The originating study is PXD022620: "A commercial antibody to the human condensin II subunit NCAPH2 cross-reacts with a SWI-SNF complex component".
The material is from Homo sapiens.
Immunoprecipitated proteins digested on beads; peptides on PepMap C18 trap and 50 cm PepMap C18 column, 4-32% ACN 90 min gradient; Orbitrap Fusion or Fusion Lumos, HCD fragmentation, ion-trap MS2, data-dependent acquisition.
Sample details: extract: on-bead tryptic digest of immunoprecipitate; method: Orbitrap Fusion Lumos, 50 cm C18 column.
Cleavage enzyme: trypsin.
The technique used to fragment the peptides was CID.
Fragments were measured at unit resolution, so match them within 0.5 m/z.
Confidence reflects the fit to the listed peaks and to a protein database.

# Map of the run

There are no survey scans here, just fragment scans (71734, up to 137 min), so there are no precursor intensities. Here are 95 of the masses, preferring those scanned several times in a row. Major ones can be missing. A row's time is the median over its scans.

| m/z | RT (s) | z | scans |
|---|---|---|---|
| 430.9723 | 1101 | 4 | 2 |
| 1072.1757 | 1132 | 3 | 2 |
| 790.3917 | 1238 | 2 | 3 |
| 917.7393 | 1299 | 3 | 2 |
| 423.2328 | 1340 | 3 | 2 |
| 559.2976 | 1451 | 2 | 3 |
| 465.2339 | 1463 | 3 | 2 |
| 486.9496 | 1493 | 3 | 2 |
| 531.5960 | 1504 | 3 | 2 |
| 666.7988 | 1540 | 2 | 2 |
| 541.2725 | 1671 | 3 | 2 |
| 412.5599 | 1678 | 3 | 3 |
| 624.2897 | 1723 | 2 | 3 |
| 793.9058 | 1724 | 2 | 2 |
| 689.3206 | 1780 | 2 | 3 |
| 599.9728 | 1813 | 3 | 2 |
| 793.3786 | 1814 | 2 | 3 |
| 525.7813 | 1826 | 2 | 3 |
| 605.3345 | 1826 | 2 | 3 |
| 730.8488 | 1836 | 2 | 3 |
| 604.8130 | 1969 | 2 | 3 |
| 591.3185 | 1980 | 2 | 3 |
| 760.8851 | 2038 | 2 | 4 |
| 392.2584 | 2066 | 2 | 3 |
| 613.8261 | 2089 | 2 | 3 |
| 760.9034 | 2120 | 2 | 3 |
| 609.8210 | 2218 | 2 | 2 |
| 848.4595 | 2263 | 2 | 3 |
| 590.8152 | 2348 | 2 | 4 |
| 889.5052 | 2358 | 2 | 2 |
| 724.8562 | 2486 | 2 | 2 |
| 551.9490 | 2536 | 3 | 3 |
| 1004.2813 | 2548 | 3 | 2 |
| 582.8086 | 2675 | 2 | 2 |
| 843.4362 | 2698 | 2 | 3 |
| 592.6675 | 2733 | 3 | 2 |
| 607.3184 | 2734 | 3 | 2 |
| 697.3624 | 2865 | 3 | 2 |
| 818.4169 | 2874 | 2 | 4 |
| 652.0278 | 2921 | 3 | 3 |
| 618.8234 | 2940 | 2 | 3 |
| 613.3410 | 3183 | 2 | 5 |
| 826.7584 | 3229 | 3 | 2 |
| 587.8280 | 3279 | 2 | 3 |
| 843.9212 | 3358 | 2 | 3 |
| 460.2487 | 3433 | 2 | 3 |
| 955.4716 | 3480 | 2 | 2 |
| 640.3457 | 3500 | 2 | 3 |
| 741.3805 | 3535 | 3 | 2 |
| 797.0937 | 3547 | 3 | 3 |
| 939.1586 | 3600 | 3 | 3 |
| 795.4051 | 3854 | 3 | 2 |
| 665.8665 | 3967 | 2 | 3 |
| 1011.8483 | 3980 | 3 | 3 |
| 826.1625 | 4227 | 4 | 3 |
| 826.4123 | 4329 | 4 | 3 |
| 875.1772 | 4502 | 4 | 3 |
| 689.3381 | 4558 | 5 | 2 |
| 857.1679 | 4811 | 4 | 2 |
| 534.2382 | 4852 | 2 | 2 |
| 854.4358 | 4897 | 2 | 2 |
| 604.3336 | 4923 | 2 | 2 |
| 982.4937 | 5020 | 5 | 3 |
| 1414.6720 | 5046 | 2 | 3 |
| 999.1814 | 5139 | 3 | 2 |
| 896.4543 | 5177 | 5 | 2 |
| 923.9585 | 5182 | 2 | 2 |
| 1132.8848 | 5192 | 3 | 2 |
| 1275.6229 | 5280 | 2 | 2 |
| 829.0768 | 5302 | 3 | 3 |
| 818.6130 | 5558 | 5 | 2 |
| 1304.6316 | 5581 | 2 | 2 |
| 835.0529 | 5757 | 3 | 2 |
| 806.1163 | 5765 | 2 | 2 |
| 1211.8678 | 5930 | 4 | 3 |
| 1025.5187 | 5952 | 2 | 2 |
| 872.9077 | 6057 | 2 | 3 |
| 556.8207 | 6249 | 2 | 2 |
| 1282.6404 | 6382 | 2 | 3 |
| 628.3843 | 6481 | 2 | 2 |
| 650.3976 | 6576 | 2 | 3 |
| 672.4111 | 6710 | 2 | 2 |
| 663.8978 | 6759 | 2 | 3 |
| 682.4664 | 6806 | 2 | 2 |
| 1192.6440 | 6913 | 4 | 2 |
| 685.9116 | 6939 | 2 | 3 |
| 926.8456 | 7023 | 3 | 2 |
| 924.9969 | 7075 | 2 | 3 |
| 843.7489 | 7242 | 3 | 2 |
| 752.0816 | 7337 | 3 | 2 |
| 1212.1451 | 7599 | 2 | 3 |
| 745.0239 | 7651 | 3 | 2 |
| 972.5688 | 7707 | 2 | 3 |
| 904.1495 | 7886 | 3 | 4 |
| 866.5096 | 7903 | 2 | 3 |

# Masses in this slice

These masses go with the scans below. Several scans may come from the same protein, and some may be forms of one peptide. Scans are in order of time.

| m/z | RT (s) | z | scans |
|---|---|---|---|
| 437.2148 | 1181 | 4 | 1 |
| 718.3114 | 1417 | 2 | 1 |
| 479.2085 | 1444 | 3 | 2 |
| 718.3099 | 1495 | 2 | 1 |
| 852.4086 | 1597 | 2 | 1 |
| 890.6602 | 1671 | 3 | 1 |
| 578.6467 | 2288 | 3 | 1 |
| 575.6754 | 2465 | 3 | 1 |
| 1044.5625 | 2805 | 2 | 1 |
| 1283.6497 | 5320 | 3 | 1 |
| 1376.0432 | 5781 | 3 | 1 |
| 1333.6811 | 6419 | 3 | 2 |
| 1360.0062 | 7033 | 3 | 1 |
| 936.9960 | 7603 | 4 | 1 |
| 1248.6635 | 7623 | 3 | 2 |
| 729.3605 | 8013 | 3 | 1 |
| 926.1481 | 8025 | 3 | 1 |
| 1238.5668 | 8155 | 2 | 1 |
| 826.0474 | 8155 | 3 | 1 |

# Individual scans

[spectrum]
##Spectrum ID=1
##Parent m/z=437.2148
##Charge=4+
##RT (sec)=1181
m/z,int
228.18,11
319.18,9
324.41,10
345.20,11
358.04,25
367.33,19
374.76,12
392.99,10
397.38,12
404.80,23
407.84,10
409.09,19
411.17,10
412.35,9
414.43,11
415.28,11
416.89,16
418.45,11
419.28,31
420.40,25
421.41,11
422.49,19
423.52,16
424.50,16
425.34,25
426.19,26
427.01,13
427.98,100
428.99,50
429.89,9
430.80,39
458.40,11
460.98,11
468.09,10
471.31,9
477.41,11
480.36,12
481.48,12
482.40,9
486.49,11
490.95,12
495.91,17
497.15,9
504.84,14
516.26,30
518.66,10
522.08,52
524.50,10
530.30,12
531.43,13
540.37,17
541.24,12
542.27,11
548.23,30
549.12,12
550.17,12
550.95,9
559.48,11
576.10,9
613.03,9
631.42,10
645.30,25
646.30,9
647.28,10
Matched peaks:
419.28	y3
548.23	y4
647.28	y5
559.48	y8^2
631.42	y10^2
549.12	y4+i
Sequences that fit:
1) RKAESGWFHVEEDR 98%
Protein: 17S U2 SnRNP complex component HTATSF1 (HTATSF1, O43719)

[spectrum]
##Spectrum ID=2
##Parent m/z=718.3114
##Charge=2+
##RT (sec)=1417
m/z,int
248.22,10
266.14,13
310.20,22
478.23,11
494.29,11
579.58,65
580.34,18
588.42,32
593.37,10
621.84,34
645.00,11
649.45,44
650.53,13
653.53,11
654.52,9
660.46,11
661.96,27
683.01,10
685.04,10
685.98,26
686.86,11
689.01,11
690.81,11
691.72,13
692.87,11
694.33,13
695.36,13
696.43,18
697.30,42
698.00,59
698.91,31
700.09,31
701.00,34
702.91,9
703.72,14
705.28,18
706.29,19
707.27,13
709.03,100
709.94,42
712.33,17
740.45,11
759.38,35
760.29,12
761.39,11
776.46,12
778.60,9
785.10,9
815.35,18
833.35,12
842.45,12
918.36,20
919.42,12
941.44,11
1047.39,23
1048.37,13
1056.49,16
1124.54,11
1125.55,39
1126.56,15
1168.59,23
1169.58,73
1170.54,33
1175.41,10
Matched peaks:
478.23	y4
712.33	y6
815.35	y7
918.36	y8
1047.39	y9
1175.41	y10
588.42	y10^2
661.96	y11^2
694.33	y6-18
706.29	b6-18
941.44	b8-17
593.37	a5
709.03	parent-18^2
919.42	y8+i
1048.37	y9+i
Sequences that fit:
1) LFQECCPHSTDR 90%
Protein: Heterogeneous nuclear ribonucleoprotein K (HNRNPK, P61978)

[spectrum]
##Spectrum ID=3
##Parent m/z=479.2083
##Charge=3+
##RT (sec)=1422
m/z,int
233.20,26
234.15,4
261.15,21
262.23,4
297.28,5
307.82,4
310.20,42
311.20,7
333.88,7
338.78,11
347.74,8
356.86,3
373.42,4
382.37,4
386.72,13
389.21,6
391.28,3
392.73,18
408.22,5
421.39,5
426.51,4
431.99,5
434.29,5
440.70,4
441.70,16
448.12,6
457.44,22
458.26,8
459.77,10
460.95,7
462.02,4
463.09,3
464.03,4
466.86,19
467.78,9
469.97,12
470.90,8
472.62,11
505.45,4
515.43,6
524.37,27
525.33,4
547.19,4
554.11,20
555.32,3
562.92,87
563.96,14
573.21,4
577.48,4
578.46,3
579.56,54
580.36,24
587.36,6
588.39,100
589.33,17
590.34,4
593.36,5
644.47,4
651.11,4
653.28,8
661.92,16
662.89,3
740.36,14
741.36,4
Matched peaks:
391.28	y3
408.22	y7^2
459.77	y8^2
524.37	y9^2
588.39	y10^2
392.73	y10^3
661.92	y11^2
441.70	y11^3
261.15	b2
389.21	b3
233.20	a2
Sequences that fit:
1) LFQECCPHSTDR 90%
Protein: Heterogeneous nuclear ribonucleoprotein K (HNRNPK, P61978)

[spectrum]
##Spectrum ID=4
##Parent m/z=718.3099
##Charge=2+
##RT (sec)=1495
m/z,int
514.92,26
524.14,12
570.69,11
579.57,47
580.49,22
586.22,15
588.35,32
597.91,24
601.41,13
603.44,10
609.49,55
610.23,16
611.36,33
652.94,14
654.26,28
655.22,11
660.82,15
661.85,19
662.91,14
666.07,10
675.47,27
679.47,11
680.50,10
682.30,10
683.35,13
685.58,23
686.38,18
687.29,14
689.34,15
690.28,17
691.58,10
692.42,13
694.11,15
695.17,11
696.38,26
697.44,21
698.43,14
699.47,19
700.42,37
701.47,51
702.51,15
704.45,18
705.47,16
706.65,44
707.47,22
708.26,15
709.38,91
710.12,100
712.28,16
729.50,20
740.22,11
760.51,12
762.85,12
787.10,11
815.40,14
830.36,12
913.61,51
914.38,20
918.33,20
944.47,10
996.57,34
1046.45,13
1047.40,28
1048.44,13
The same precursor as scan 2. Shared peaks include that scan's y6, y7, y8, y9 and y10^2.
Matched peaks:
712.28	y6
815.40	y7
918.33	y8
1047.40	y9
588.35	y10^2
709.38	parent-18^2
710.12	parent-17^2
1048.44	y9+i
Sequences that fit:
1) LFQECCPHSTDR 90%
Protein: Heterogeneous nuclear ribonucleoprotein K (HNRNPK, P61978)

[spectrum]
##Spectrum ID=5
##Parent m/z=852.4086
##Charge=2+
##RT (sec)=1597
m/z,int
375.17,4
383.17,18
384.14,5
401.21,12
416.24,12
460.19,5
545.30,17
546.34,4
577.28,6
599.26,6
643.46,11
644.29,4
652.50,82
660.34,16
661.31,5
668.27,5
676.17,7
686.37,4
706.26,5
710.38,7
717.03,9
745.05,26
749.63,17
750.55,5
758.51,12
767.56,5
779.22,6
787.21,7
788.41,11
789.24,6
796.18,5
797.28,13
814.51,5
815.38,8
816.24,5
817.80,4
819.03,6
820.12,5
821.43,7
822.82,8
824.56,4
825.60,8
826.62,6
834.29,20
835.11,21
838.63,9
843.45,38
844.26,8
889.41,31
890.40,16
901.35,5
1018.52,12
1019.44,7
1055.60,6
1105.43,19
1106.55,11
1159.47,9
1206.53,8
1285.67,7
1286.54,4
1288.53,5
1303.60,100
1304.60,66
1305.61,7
Matched peaks:
416.24	y3
545.30	y4
660.34	y5
788.41	y6
889.41	y7
1018.52	y8
1105.43	y9
1206.53	y10
1303.60	y11
652.50	y11^2
717.03	y12^2
401.21	b4
599.26	b6
686.37	b7
815.38	b8
1159.47	b11
1288.53	b12
1285.67	y11-18
758.51	y13-18^2
383.17	b4-18
668.27	b7-18
797.28	b8-18
843.45	parent-18^2
546.34	y4+i
661.31	y5+i
789.24	y6+i
816.24	b8+i
890.40	y7+i
1019.44	y8+i
1106.55	y9+i
1304.60	y11+i
Sequences that fit:
1) LGTEPTSETQDELQR 99%
Protein: Nuclear valosin-containing protein-like (NVL, O15381)

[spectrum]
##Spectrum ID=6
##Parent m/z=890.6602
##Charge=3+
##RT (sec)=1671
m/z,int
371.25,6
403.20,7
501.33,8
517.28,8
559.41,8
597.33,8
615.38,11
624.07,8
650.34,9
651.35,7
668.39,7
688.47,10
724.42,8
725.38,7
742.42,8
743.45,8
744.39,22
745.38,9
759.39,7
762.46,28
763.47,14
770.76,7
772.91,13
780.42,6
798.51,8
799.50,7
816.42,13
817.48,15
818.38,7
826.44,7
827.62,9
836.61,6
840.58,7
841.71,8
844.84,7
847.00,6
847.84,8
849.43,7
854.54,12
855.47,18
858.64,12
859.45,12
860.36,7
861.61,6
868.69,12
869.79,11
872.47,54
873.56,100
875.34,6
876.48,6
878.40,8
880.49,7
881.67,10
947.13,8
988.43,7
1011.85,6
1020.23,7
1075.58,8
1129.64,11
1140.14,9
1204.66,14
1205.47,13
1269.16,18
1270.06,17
Matched peaks:
650.34	y5
615.38	b5
859.45	b7
988.43	b8
559.41	b9^2
688.47	b11^2
817.48	b13^2
881.67	b14^2
1075.58	b17^2
1140.14	b18^2
1204.66	b19^2
1269.16	b20^2
597.33	b5-18
860.36	b7+i
Sequences that fit:
1) KVEEEDEEEEEEEEEEEEEED 99%
Protein: High mobility group protein B3 (HMGB3, O15347)

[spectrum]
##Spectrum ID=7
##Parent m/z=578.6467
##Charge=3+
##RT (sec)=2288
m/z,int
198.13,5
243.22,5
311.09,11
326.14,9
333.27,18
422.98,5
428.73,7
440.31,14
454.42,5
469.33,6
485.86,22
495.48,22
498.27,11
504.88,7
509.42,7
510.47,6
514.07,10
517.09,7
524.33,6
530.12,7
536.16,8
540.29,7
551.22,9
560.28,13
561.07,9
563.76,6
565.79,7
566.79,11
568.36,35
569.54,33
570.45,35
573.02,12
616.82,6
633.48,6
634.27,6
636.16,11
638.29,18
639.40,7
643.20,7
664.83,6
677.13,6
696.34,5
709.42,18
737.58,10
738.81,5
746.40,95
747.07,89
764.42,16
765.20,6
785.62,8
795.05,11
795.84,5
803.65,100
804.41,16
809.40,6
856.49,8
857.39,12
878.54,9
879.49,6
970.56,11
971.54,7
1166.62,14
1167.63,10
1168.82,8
Matched peaks:
509.42	y4
638.29	y5
709.42	y6
856.49	y7
428.73	y7^2
970.56	y8
485.86	y8^2
1166.62	y10
633.48	y11^2
746.40	y13^2
498.27	y13^3
803.65	y14^2
243.22	b2
469.33	b4
568.36	b5
333.27	b6^2
764.42	b7
878.54	b8
737.58	y13-18^2
551.22	b5-17
573.02	parent-18^3
639.40	y5+i
879.49	b8+i
971.54	y8+i
1167.63	y10+i
Sequences that fit:
1) KNPEVPVNFAEFSKK 99%
Protein: High mobility group protein B3 (HMGB3, O15347)

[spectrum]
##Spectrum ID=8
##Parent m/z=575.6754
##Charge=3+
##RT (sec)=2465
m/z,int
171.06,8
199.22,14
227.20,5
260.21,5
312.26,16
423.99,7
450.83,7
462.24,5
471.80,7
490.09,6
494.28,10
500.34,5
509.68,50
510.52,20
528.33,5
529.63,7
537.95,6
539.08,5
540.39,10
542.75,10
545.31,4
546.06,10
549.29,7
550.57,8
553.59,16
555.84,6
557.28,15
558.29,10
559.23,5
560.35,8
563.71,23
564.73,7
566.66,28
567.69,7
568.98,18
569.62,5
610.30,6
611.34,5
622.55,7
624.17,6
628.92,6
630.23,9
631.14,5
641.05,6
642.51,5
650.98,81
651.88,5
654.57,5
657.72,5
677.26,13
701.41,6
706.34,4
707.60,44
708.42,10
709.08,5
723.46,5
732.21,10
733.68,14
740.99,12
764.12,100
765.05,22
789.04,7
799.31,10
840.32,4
Matched peaks:
260.21	y2
622.55	y11^2
650.98	y12^2
707.60	y13^2
764.12	y14^2
542.75	y15^3
199.22	b2
312.26	b3
733.68	b14^2
509.68	y14^3 or b10-18^2
Sequences that fit:
1) VVLIGGKPDRVVECIK 90%
Protein: Heterogeneous nuclear ribonucleoprotein K (HNRNPK, P61978)

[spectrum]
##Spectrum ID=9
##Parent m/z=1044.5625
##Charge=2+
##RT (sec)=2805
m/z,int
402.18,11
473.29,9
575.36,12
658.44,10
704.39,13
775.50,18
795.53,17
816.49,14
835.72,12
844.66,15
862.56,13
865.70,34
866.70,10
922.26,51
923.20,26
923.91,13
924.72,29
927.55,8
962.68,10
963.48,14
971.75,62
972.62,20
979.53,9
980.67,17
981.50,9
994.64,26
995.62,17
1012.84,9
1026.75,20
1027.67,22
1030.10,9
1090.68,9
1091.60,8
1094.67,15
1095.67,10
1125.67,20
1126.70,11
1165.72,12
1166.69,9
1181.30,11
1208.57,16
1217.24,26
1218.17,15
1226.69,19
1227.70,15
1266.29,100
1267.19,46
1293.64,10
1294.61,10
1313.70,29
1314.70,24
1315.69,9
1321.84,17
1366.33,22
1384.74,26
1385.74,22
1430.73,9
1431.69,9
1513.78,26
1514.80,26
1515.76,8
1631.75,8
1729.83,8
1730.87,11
Matched peaks:
658.44	y6
795.53	y7
994.64	y9
1125.67	y10
1226.69	y11
1313.70	y12
1384.74	y13
1513.78	y14
923.91	y17^2
980.67	y18^2
575.36	b5
704.39	b6
775.50	b7
862.56	b8
963.48	b9
1094.67	b10
1165.72	b11
1293.64	b12
1430.73	b13
1729.83	b16
865.70	b16^2
922.26	b17^2
971.75	b18^2 or y18-18^2
995.62	y9+i
1095.67	b10+i
1126.70	y10+i
1166.69	b11+i
1227.70	y11+i
1294.61	b12+i
1314.70	y12+i
1385.74	y13+i
1431.69	b13+i
1514.80	y14+i
1730.87	b16+i
Sequences that fit:
1) KIYAVEASTMAQHAEVLVK 99%
Protein: Histone-arginine methyltransferase CARM1 (CARM1, Q86X55)

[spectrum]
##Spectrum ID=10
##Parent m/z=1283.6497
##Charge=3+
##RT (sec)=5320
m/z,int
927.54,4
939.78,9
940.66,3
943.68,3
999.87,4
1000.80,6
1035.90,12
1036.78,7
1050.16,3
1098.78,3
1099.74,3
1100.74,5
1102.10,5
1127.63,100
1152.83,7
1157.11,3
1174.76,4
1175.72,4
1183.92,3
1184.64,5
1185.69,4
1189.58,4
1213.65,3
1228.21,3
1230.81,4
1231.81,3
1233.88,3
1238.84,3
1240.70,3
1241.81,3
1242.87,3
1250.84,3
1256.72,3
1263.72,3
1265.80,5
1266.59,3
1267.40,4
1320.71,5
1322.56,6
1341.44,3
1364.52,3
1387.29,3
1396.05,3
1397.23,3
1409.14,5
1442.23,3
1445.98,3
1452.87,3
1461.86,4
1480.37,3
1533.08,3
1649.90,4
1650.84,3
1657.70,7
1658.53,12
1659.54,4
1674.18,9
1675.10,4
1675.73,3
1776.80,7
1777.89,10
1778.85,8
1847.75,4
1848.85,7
Matched peaks:
1776.80	y14
1847.75	y15
1777.89	y31^2
1263.72	b11
1649.90	b15
1035.90	b19^2
1265.80	b23^2
1650.84	b15+i
Sequences that fit:
1) KYLKPSGNMFPTIGDVHLAPFTDEQLYMEQFTK isolated at M+3 30%
2) KYLKPSGNMFPTIGDVHLAPFTDEQ[+0.9840]LYMEQFTK isolated at M+2 20%
3) KYLKPSGNMFPTIGDVHLAPFTDEQLYMEQ[+0.9840]FTK isolated at M+2 10%
The 1 Da shift has two readings: isotope or deamidation.
Protein: Histone-arginine methyltransferase CARM1 (CARM1, Q86X55), if the peptide is right

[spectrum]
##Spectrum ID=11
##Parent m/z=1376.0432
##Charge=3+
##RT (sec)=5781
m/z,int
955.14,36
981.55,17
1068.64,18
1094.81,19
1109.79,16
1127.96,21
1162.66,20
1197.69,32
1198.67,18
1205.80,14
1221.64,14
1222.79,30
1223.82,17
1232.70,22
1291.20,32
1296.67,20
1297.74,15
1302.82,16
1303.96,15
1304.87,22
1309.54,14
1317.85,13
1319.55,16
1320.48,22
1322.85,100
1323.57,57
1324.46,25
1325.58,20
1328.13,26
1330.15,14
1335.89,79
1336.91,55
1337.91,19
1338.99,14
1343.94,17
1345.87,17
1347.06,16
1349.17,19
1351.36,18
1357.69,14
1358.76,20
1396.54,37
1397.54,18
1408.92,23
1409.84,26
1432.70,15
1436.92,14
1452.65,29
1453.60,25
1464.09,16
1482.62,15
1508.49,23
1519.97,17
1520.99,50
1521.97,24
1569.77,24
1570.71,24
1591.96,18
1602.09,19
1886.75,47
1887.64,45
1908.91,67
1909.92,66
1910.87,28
Matched peaks:
1068.64	y8
1197.69	y9
1296.67	y10
1482.62	y12
1569.77	y13
1908.91	y16
955.14	y16^2
1396.54	y25^2
1452.65	y26^2
1602.09	y29^2
1886.75	y34^2
981.55	b9
1094.81	b10
1222.79	b11
1335.89	b12
1519.97	b14
1109.79	b21^2
1322.85	b25^2
1317.85	b12-18
1520.99	b29-18^2
1205.80	b11-17 or b23-18^2
1198.67	y9+i
1223.82	b11+i
1297.74	y10+i
1336.91	b12+i
1570.71	y13+i
1909.92	y16+i
Sequences that fit:
1) KIIPTLEEGLQLPSPTATSQLPLESDAVECLNYQHYK 90%
Protein: Heterogeneous nuclear ribonucleoprotein K (HNRNPK, P61978)

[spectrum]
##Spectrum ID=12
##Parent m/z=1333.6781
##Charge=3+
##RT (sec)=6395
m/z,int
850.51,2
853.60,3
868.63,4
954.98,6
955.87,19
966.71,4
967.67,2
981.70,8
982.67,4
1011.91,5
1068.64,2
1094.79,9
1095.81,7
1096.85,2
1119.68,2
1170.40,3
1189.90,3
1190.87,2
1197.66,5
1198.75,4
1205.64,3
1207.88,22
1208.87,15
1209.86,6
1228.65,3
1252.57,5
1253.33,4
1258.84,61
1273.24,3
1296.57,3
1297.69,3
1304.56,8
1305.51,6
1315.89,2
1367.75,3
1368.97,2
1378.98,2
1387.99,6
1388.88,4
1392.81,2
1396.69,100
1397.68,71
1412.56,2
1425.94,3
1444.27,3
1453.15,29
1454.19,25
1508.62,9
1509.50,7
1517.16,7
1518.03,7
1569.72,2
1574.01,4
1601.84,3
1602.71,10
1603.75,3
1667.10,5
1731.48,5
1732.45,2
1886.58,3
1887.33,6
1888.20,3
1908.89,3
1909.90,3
Compared with scan 11, the neutral mass is about 127.10 Da lighter. Recurring here: scan 11's y8, y9, y13, y16 and y25^2.
Matched peaks:
1068.64	y8
1197.66	y9
1367.75	y11
1569.72	y13
1908.89	y16
1119.68	y19^2
1170.40	y20^2
1304.56	y23^2
1396.69	y25^2
1453.15	y26^2
1574.01	y28^2
1602.71	y29^2
1667.10	y30^2
1731.48	y31^2
1887.33	y34^2
853.60	b8
966.71	b9
1207.88	b11
1189.90	b11-18
1094.79	b10 or b21^2
967.67	b9+i
1198.75	y9+i
1208.87	b11+i
1909.90	y16+i
Sequences that fit:
1) IIPTLEEGLQLPSPTATSQ[+0.9840]LPLESDAVECLNYQHYK 60%
2) IIPTLEEGLQLPSPTATSQLPLESDAVECLN[+0.9840]YQHYK 10%
3) IIPTLEEGLQLPSPTATSQLPLESDAVECLNYQ[+0.9840]HYK 5%
Too few site-determining ions to place the modification firmly.
Protein: Heterogeneous nuclear ribonucleoprotein K (HNRNPK, P61978), if the peptide is right

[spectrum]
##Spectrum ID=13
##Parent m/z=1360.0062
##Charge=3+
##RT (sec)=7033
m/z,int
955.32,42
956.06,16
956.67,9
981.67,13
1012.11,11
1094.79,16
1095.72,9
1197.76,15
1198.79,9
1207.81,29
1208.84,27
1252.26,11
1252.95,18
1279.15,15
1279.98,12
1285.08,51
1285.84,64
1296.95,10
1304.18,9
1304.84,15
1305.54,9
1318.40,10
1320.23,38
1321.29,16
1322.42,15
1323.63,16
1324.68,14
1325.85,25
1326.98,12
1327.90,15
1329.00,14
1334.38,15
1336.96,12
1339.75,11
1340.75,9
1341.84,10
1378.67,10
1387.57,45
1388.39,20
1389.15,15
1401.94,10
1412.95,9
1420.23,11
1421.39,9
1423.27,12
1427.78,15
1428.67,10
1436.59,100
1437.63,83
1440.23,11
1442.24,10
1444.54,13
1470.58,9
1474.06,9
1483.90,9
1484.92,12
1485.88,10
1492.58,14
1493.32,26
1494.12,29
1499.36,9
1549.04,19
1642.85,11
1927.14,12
Matched peaks:
1197.76	y9
955.32	y16^2
1304.18	y23^2
1436.59	y25^2
1285.08	y34^3
1094.79	b10
1207.81	b11
1304.84	b12
1387.57	y24^2 or y25-98^2
1095.72	b10+i
1198.79	y9+i
1208.84	b11+i
Sequences that fit:
1) IIPTLEEGLQLPS[+79.9663]PTATSQLPLESDAVECLNYQHYK 80%
2) IIPTLEEGLQLPSPTATS[+79.9663]QLPLESDAVECLNYQHYK 5%
Too few site-determining ions to place the modification firmly.
Protein: Heterogeneous nuclear ribonucleoprotein K (HNRNPK, P61978)

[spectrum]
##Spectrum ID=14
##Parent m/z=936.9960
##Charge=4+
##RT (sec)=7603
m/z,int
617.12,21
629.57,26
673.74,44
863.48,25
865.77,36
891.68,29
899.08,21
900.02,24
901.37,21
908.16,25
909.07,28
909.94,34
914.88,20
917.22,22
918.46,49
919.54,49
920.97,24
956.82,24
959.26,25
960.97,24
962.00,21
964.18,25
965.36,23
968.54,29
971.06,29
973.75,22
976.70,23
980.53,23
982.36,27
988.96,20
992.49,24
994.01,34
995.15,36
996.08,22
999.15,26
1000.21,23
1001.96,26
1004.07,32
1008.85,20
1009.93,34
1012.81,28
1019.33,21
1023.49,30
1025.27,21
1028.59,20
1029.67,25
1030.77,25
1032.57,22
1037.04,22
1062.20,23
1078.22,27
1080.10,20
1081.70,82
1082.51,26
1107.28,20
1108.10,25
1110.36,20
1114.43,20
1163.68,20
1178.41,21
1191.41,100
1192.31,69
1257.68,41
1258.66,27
Matched peaks: nothing assigned
Sequences that fit: unassigned

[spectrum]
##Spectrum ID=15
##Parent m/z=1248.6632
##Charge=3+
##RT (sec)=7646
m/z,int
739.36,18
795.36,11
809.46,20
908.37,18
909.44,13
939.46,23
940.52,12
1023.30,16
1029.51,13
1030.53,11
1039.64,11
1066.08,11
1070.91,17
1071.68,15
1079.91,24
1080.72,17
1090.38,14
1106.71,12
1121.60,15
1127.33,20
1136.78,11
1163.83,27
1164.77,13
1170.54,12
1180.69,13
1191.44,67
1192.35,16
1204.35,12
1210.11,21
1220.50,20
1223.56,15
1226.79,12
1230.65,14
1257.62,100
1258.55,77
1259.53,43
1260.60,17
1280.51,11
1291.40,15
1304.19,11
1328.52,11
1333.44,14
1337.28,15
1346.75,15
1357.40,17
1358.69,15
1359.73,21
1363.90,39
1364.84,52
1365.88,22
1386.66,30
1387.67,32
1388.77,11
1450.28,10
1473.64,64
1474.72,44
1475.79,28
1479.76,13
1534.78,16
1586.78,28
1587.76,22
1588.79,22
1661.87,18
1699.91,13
Matched peaks:
809.46	y6
1029.51	y8
1257.62	y10
1386.66	y11
1473.64	y12
1586.78	y13
1699.91	y14
1191.44	y20^2
1291.40	y22^2
1163.83	b11
1363.90	b13
1023.30	b19^2
1079.91	b20^2
1127.33	b21-18^2
1030.53	y8+i
1164.77	b11+i
1258.55	y10+i
1387.67	y11+i
1474.72	y12+i
1587.76	y13+i
Sequences that fit:
1) IVVIPGKVEEVSLPEQVDIIISEPMGYMLFNER 90%
Protein: Histone-arginine methyltransferase CARM1 (CARM1, Q86X55)

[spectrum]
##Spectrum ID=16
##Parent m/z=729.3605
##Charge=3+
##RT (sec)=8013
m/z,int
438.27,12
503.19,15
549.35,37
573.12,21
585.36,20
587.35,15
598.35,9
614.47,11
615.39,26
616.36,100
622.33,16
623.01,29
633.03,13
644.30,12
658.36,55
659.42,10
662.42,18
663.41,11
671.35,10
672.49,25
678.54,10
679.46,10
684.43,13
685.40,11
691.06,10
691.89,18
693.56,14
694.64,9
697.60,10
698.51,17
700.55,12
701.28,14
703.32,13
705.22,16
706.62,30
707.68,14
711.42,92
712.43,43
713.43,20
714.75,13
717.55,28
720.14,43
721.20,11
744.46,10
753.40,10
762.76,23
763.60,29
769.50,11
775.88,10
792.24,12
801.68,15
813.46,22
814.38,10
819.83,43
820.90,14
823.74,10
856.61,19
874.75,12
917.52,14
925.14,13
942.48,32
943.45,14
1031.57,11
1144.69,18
Matched peaks:
438.27	y4
585.36	y5
698.51	y6
813.46	y7
942.48	y8
1031.57	b9
1144.69	b10
573.12	b10^2
622.33	b11^2
744.46	b13^2
874.75	b15^2
925.14	b16^2
814.38	y7+i
943.45	y8+i
Sequences that fit:
1) LALMLNDMELVEDIFTSCK isolated at M+1 90%
Protein: 26S proteasome non-ATPase regulatory subunit 2 (PSMD2, Q13200)

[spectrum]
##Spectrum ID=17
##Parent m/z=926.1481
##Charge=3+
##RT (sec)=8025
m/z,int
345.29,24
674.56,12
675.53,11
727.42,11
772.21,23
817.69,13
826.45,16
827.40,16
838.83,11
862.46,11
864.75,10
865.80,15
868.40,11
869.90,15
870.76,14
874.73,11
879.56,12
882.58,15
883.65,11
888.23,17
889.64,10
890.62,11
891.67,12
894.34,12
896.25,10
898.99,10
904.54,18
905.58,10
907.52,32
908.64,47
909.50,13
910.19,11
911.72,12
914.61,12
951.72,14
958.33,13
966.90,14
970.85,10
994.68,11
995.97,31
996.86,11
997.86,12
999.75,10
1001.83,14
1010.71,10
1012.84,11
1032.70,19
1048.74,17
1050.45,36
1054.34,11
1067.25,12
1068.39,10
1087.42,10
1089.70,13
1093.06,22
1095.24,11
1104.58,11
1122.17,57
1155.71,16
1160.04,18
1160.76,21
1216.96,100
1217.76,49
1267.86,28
Matched peaks:
345.29	y3
1267.86	y23^2
904.54	b8
1089.70	b10
1010.71	b18^2
1067.25	b19^2
1160.04	b21^2
1216.96	b22^2
905.58	b8+i
Sequences that fit:
1) ELFEQAVSNAPCIIFIDEIDAITPK 90%
Protein: Nuclear valosin-containing protein-like (NVL, O15381)

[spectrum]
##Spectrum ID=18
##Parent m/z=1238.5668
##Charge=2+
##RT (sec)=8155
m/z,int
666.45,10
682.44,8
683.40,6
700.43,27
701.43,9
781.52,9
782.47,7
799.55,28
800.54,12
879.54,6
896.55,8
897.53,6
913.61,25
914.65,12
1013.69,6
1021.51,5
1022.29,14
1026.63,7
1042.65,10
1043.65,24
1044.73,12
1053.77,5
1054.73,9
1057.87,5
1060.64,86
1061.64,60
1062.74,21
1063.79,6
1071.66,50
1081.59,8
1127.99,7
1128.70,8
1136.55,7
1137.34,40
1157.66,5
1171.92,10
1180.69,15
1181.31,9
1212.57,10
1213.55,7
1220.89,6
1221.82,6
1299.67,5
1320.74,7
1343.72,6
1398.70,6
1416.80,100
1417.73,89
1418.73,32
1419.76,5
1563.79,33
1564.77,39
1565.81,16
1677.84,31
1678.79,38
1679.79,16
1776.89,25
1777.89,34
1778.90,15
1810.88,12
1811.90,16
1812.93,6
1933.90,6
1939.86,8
Matched peaks:
666.45	y6
1416.80	y12
1563.79	y13
1677.84	y14
1776.89	y15
700.43	b7
799.55	b8
913.61	b9
1060.64	b10
1157.66	b11
1320.74	b12
1810.88	b16
1398.70	y12-18
682.44	b7-18
781.52	b8-18
896.55	b9-17
1042.65	b10-18
1043.65	b10-17
701.43	b7+i
800.54	b8+i
897.53	b9-17+i
914.65	b9+i
1044.73	b10-17+i
1061.64	b10+i
1417.73	y12+i
1564.77	y13+i
1678.79	y14+i
1777.89	y15+i
1811.90	b16+i
Sequences that fit:
1) DTAQQGVVNFPYDDFIQCVMSV 90%
Protein: Sorcin (SRI, P30626)

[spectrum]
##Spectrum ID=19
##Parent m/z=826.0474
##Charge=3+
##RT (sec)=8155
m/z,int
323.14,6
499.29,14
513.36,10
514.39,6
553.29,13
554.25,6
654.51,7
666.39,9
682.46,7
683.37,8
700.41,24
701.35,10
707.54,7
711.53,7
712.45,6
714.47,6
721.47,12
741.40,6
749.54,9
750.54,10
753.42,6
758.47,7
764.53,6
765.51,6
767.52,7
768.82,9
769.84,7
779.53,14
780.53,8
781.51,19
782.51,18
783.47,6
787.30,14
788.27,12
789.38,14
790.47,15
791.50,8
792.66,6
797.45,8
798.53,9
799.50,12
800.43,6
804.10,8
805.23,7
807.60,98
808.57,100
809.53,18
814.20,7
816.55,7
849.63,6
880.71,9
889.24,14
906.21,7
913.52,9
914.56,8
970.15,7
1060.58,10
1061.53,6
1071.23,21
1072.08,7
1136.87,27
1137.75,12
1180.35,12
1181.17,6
Same neutral mass as scan 18, at another charge and at about the same time. Shared peaks include scan 18's b7, b8, b9, b10 and y6.
Matched peaks:
666.39	y6
779.53	y7
700.41	b7
799.50	b8
913.52	b9
1060.58	b10
849.63	b15^2
906.21	b16^2
970.15	b17^2
1071.23	b19^2
1136.87	b20^2
1180.35	b21^2
682.46	b7-18
683.37	b7-17
781.51	b8-18
701.35	b7+i
780.53	y7+i
800.43	b8+i
1061.53	b10+i
Sequences that fit:
1) DTAQQGVVNFPYDDFIQCVMSV 90%
Protein: Sorcin (SRI, P30626)

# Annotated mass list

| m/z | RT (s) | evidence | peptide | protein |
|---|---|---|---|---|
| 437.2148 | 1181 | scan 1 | RKAESGWFHVEEDR | HTATSF1 |
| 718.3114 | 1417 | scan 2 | LFQECCPHSTDR | HNRNPK |
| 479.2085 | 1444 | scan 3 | LFQECCPHSTDR | HNRNPK |
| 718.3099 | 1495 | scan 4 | LFQECCPHSTDR | HNRNPK |
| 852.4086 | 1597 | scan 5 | LGTEPTSETQDELQR | NVL |
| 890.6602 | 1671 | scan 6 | KVEEEDEEEEEEEEEEEEEED | HMGB3 |
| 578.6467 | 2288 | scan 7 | KNPEVPVNFAEFSKK | HMGB3 |
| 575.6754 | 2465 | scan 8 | VVLIGGKPDRVVECIK | HNRNPK |
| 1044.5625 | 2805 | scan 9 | KIYAVEASTMAQHAEVLVK | CARM1 |
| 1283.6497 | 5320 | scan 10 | KYLKPSGNMFPTIGDVHLAPFTDEQLYMEQFTK isolated at M+3 (only a guess) | CARM1, if the peptide is right |
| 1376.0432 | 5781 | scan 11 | KIIPTLEEGLQLPSPTATSQLPLESDAVECLNYQHYK | HNRNPK |
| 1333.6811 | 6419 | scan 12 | IIPTLEEGLQLPSPTATSQ[+0.9840]LPLESDAVECLNYQHYK (uncertain) | HNRNPK, if the peptide is right |
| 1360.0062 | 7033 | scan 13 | IIPTLEEGLQLPS[+79.9663]PTATSQLPLESDAVECLNYQHYK (site uncertain) | HNRNPK |
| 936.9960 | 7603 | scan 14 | no label | - |
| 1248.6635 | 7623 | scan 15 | IVVIPGKVEEVSLPEQVDIIISEPMGYMLFNER | CARM1 |
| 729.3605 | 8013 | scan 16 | LALMLNDMELVEDIFTSCK isolated at M+1 | PSMD2 |
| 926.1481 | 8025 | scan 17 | ELFEQAVSNAPCIIFIDEIDAITPK | NVL |
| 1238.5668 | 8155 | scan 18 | DTAQQGVVNFPYDDFIQCVMSV | SRI |
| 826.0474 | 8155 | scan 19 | DTAQQGVVNFPYDDFIQCVMSV | SRI |

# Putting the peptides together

- Scans 2, 3, 4, 8, 11 and 13: 4 peptides of Heterogeneous nuclear ribonucleoprotein K (HNRNPK, P61978). These scans cover residues 103-139 and 180-207 of its 463 residues. Scan 12 may belong here too.
- Scans 5 and 17: 2 peptides of Nuclear valosin-containing protein-like (NVL, O15381). These scans cover residues 348-372 and 516-530 of its 856 residues.
- Scans 6 and 7: 2 peptides of High mobility group protein B3 (HMGB3, O15347). These scans cover residues 30-44 and 179-199 of its 200 residues.
- Scans 9 and 15: 2 peptides of Histone-arginine methyltransferase CARM1 (CARM1, Q86X55). These scans cover residues 209-227 and 235-267 of its 608 residues. Scan 10 may belong here too.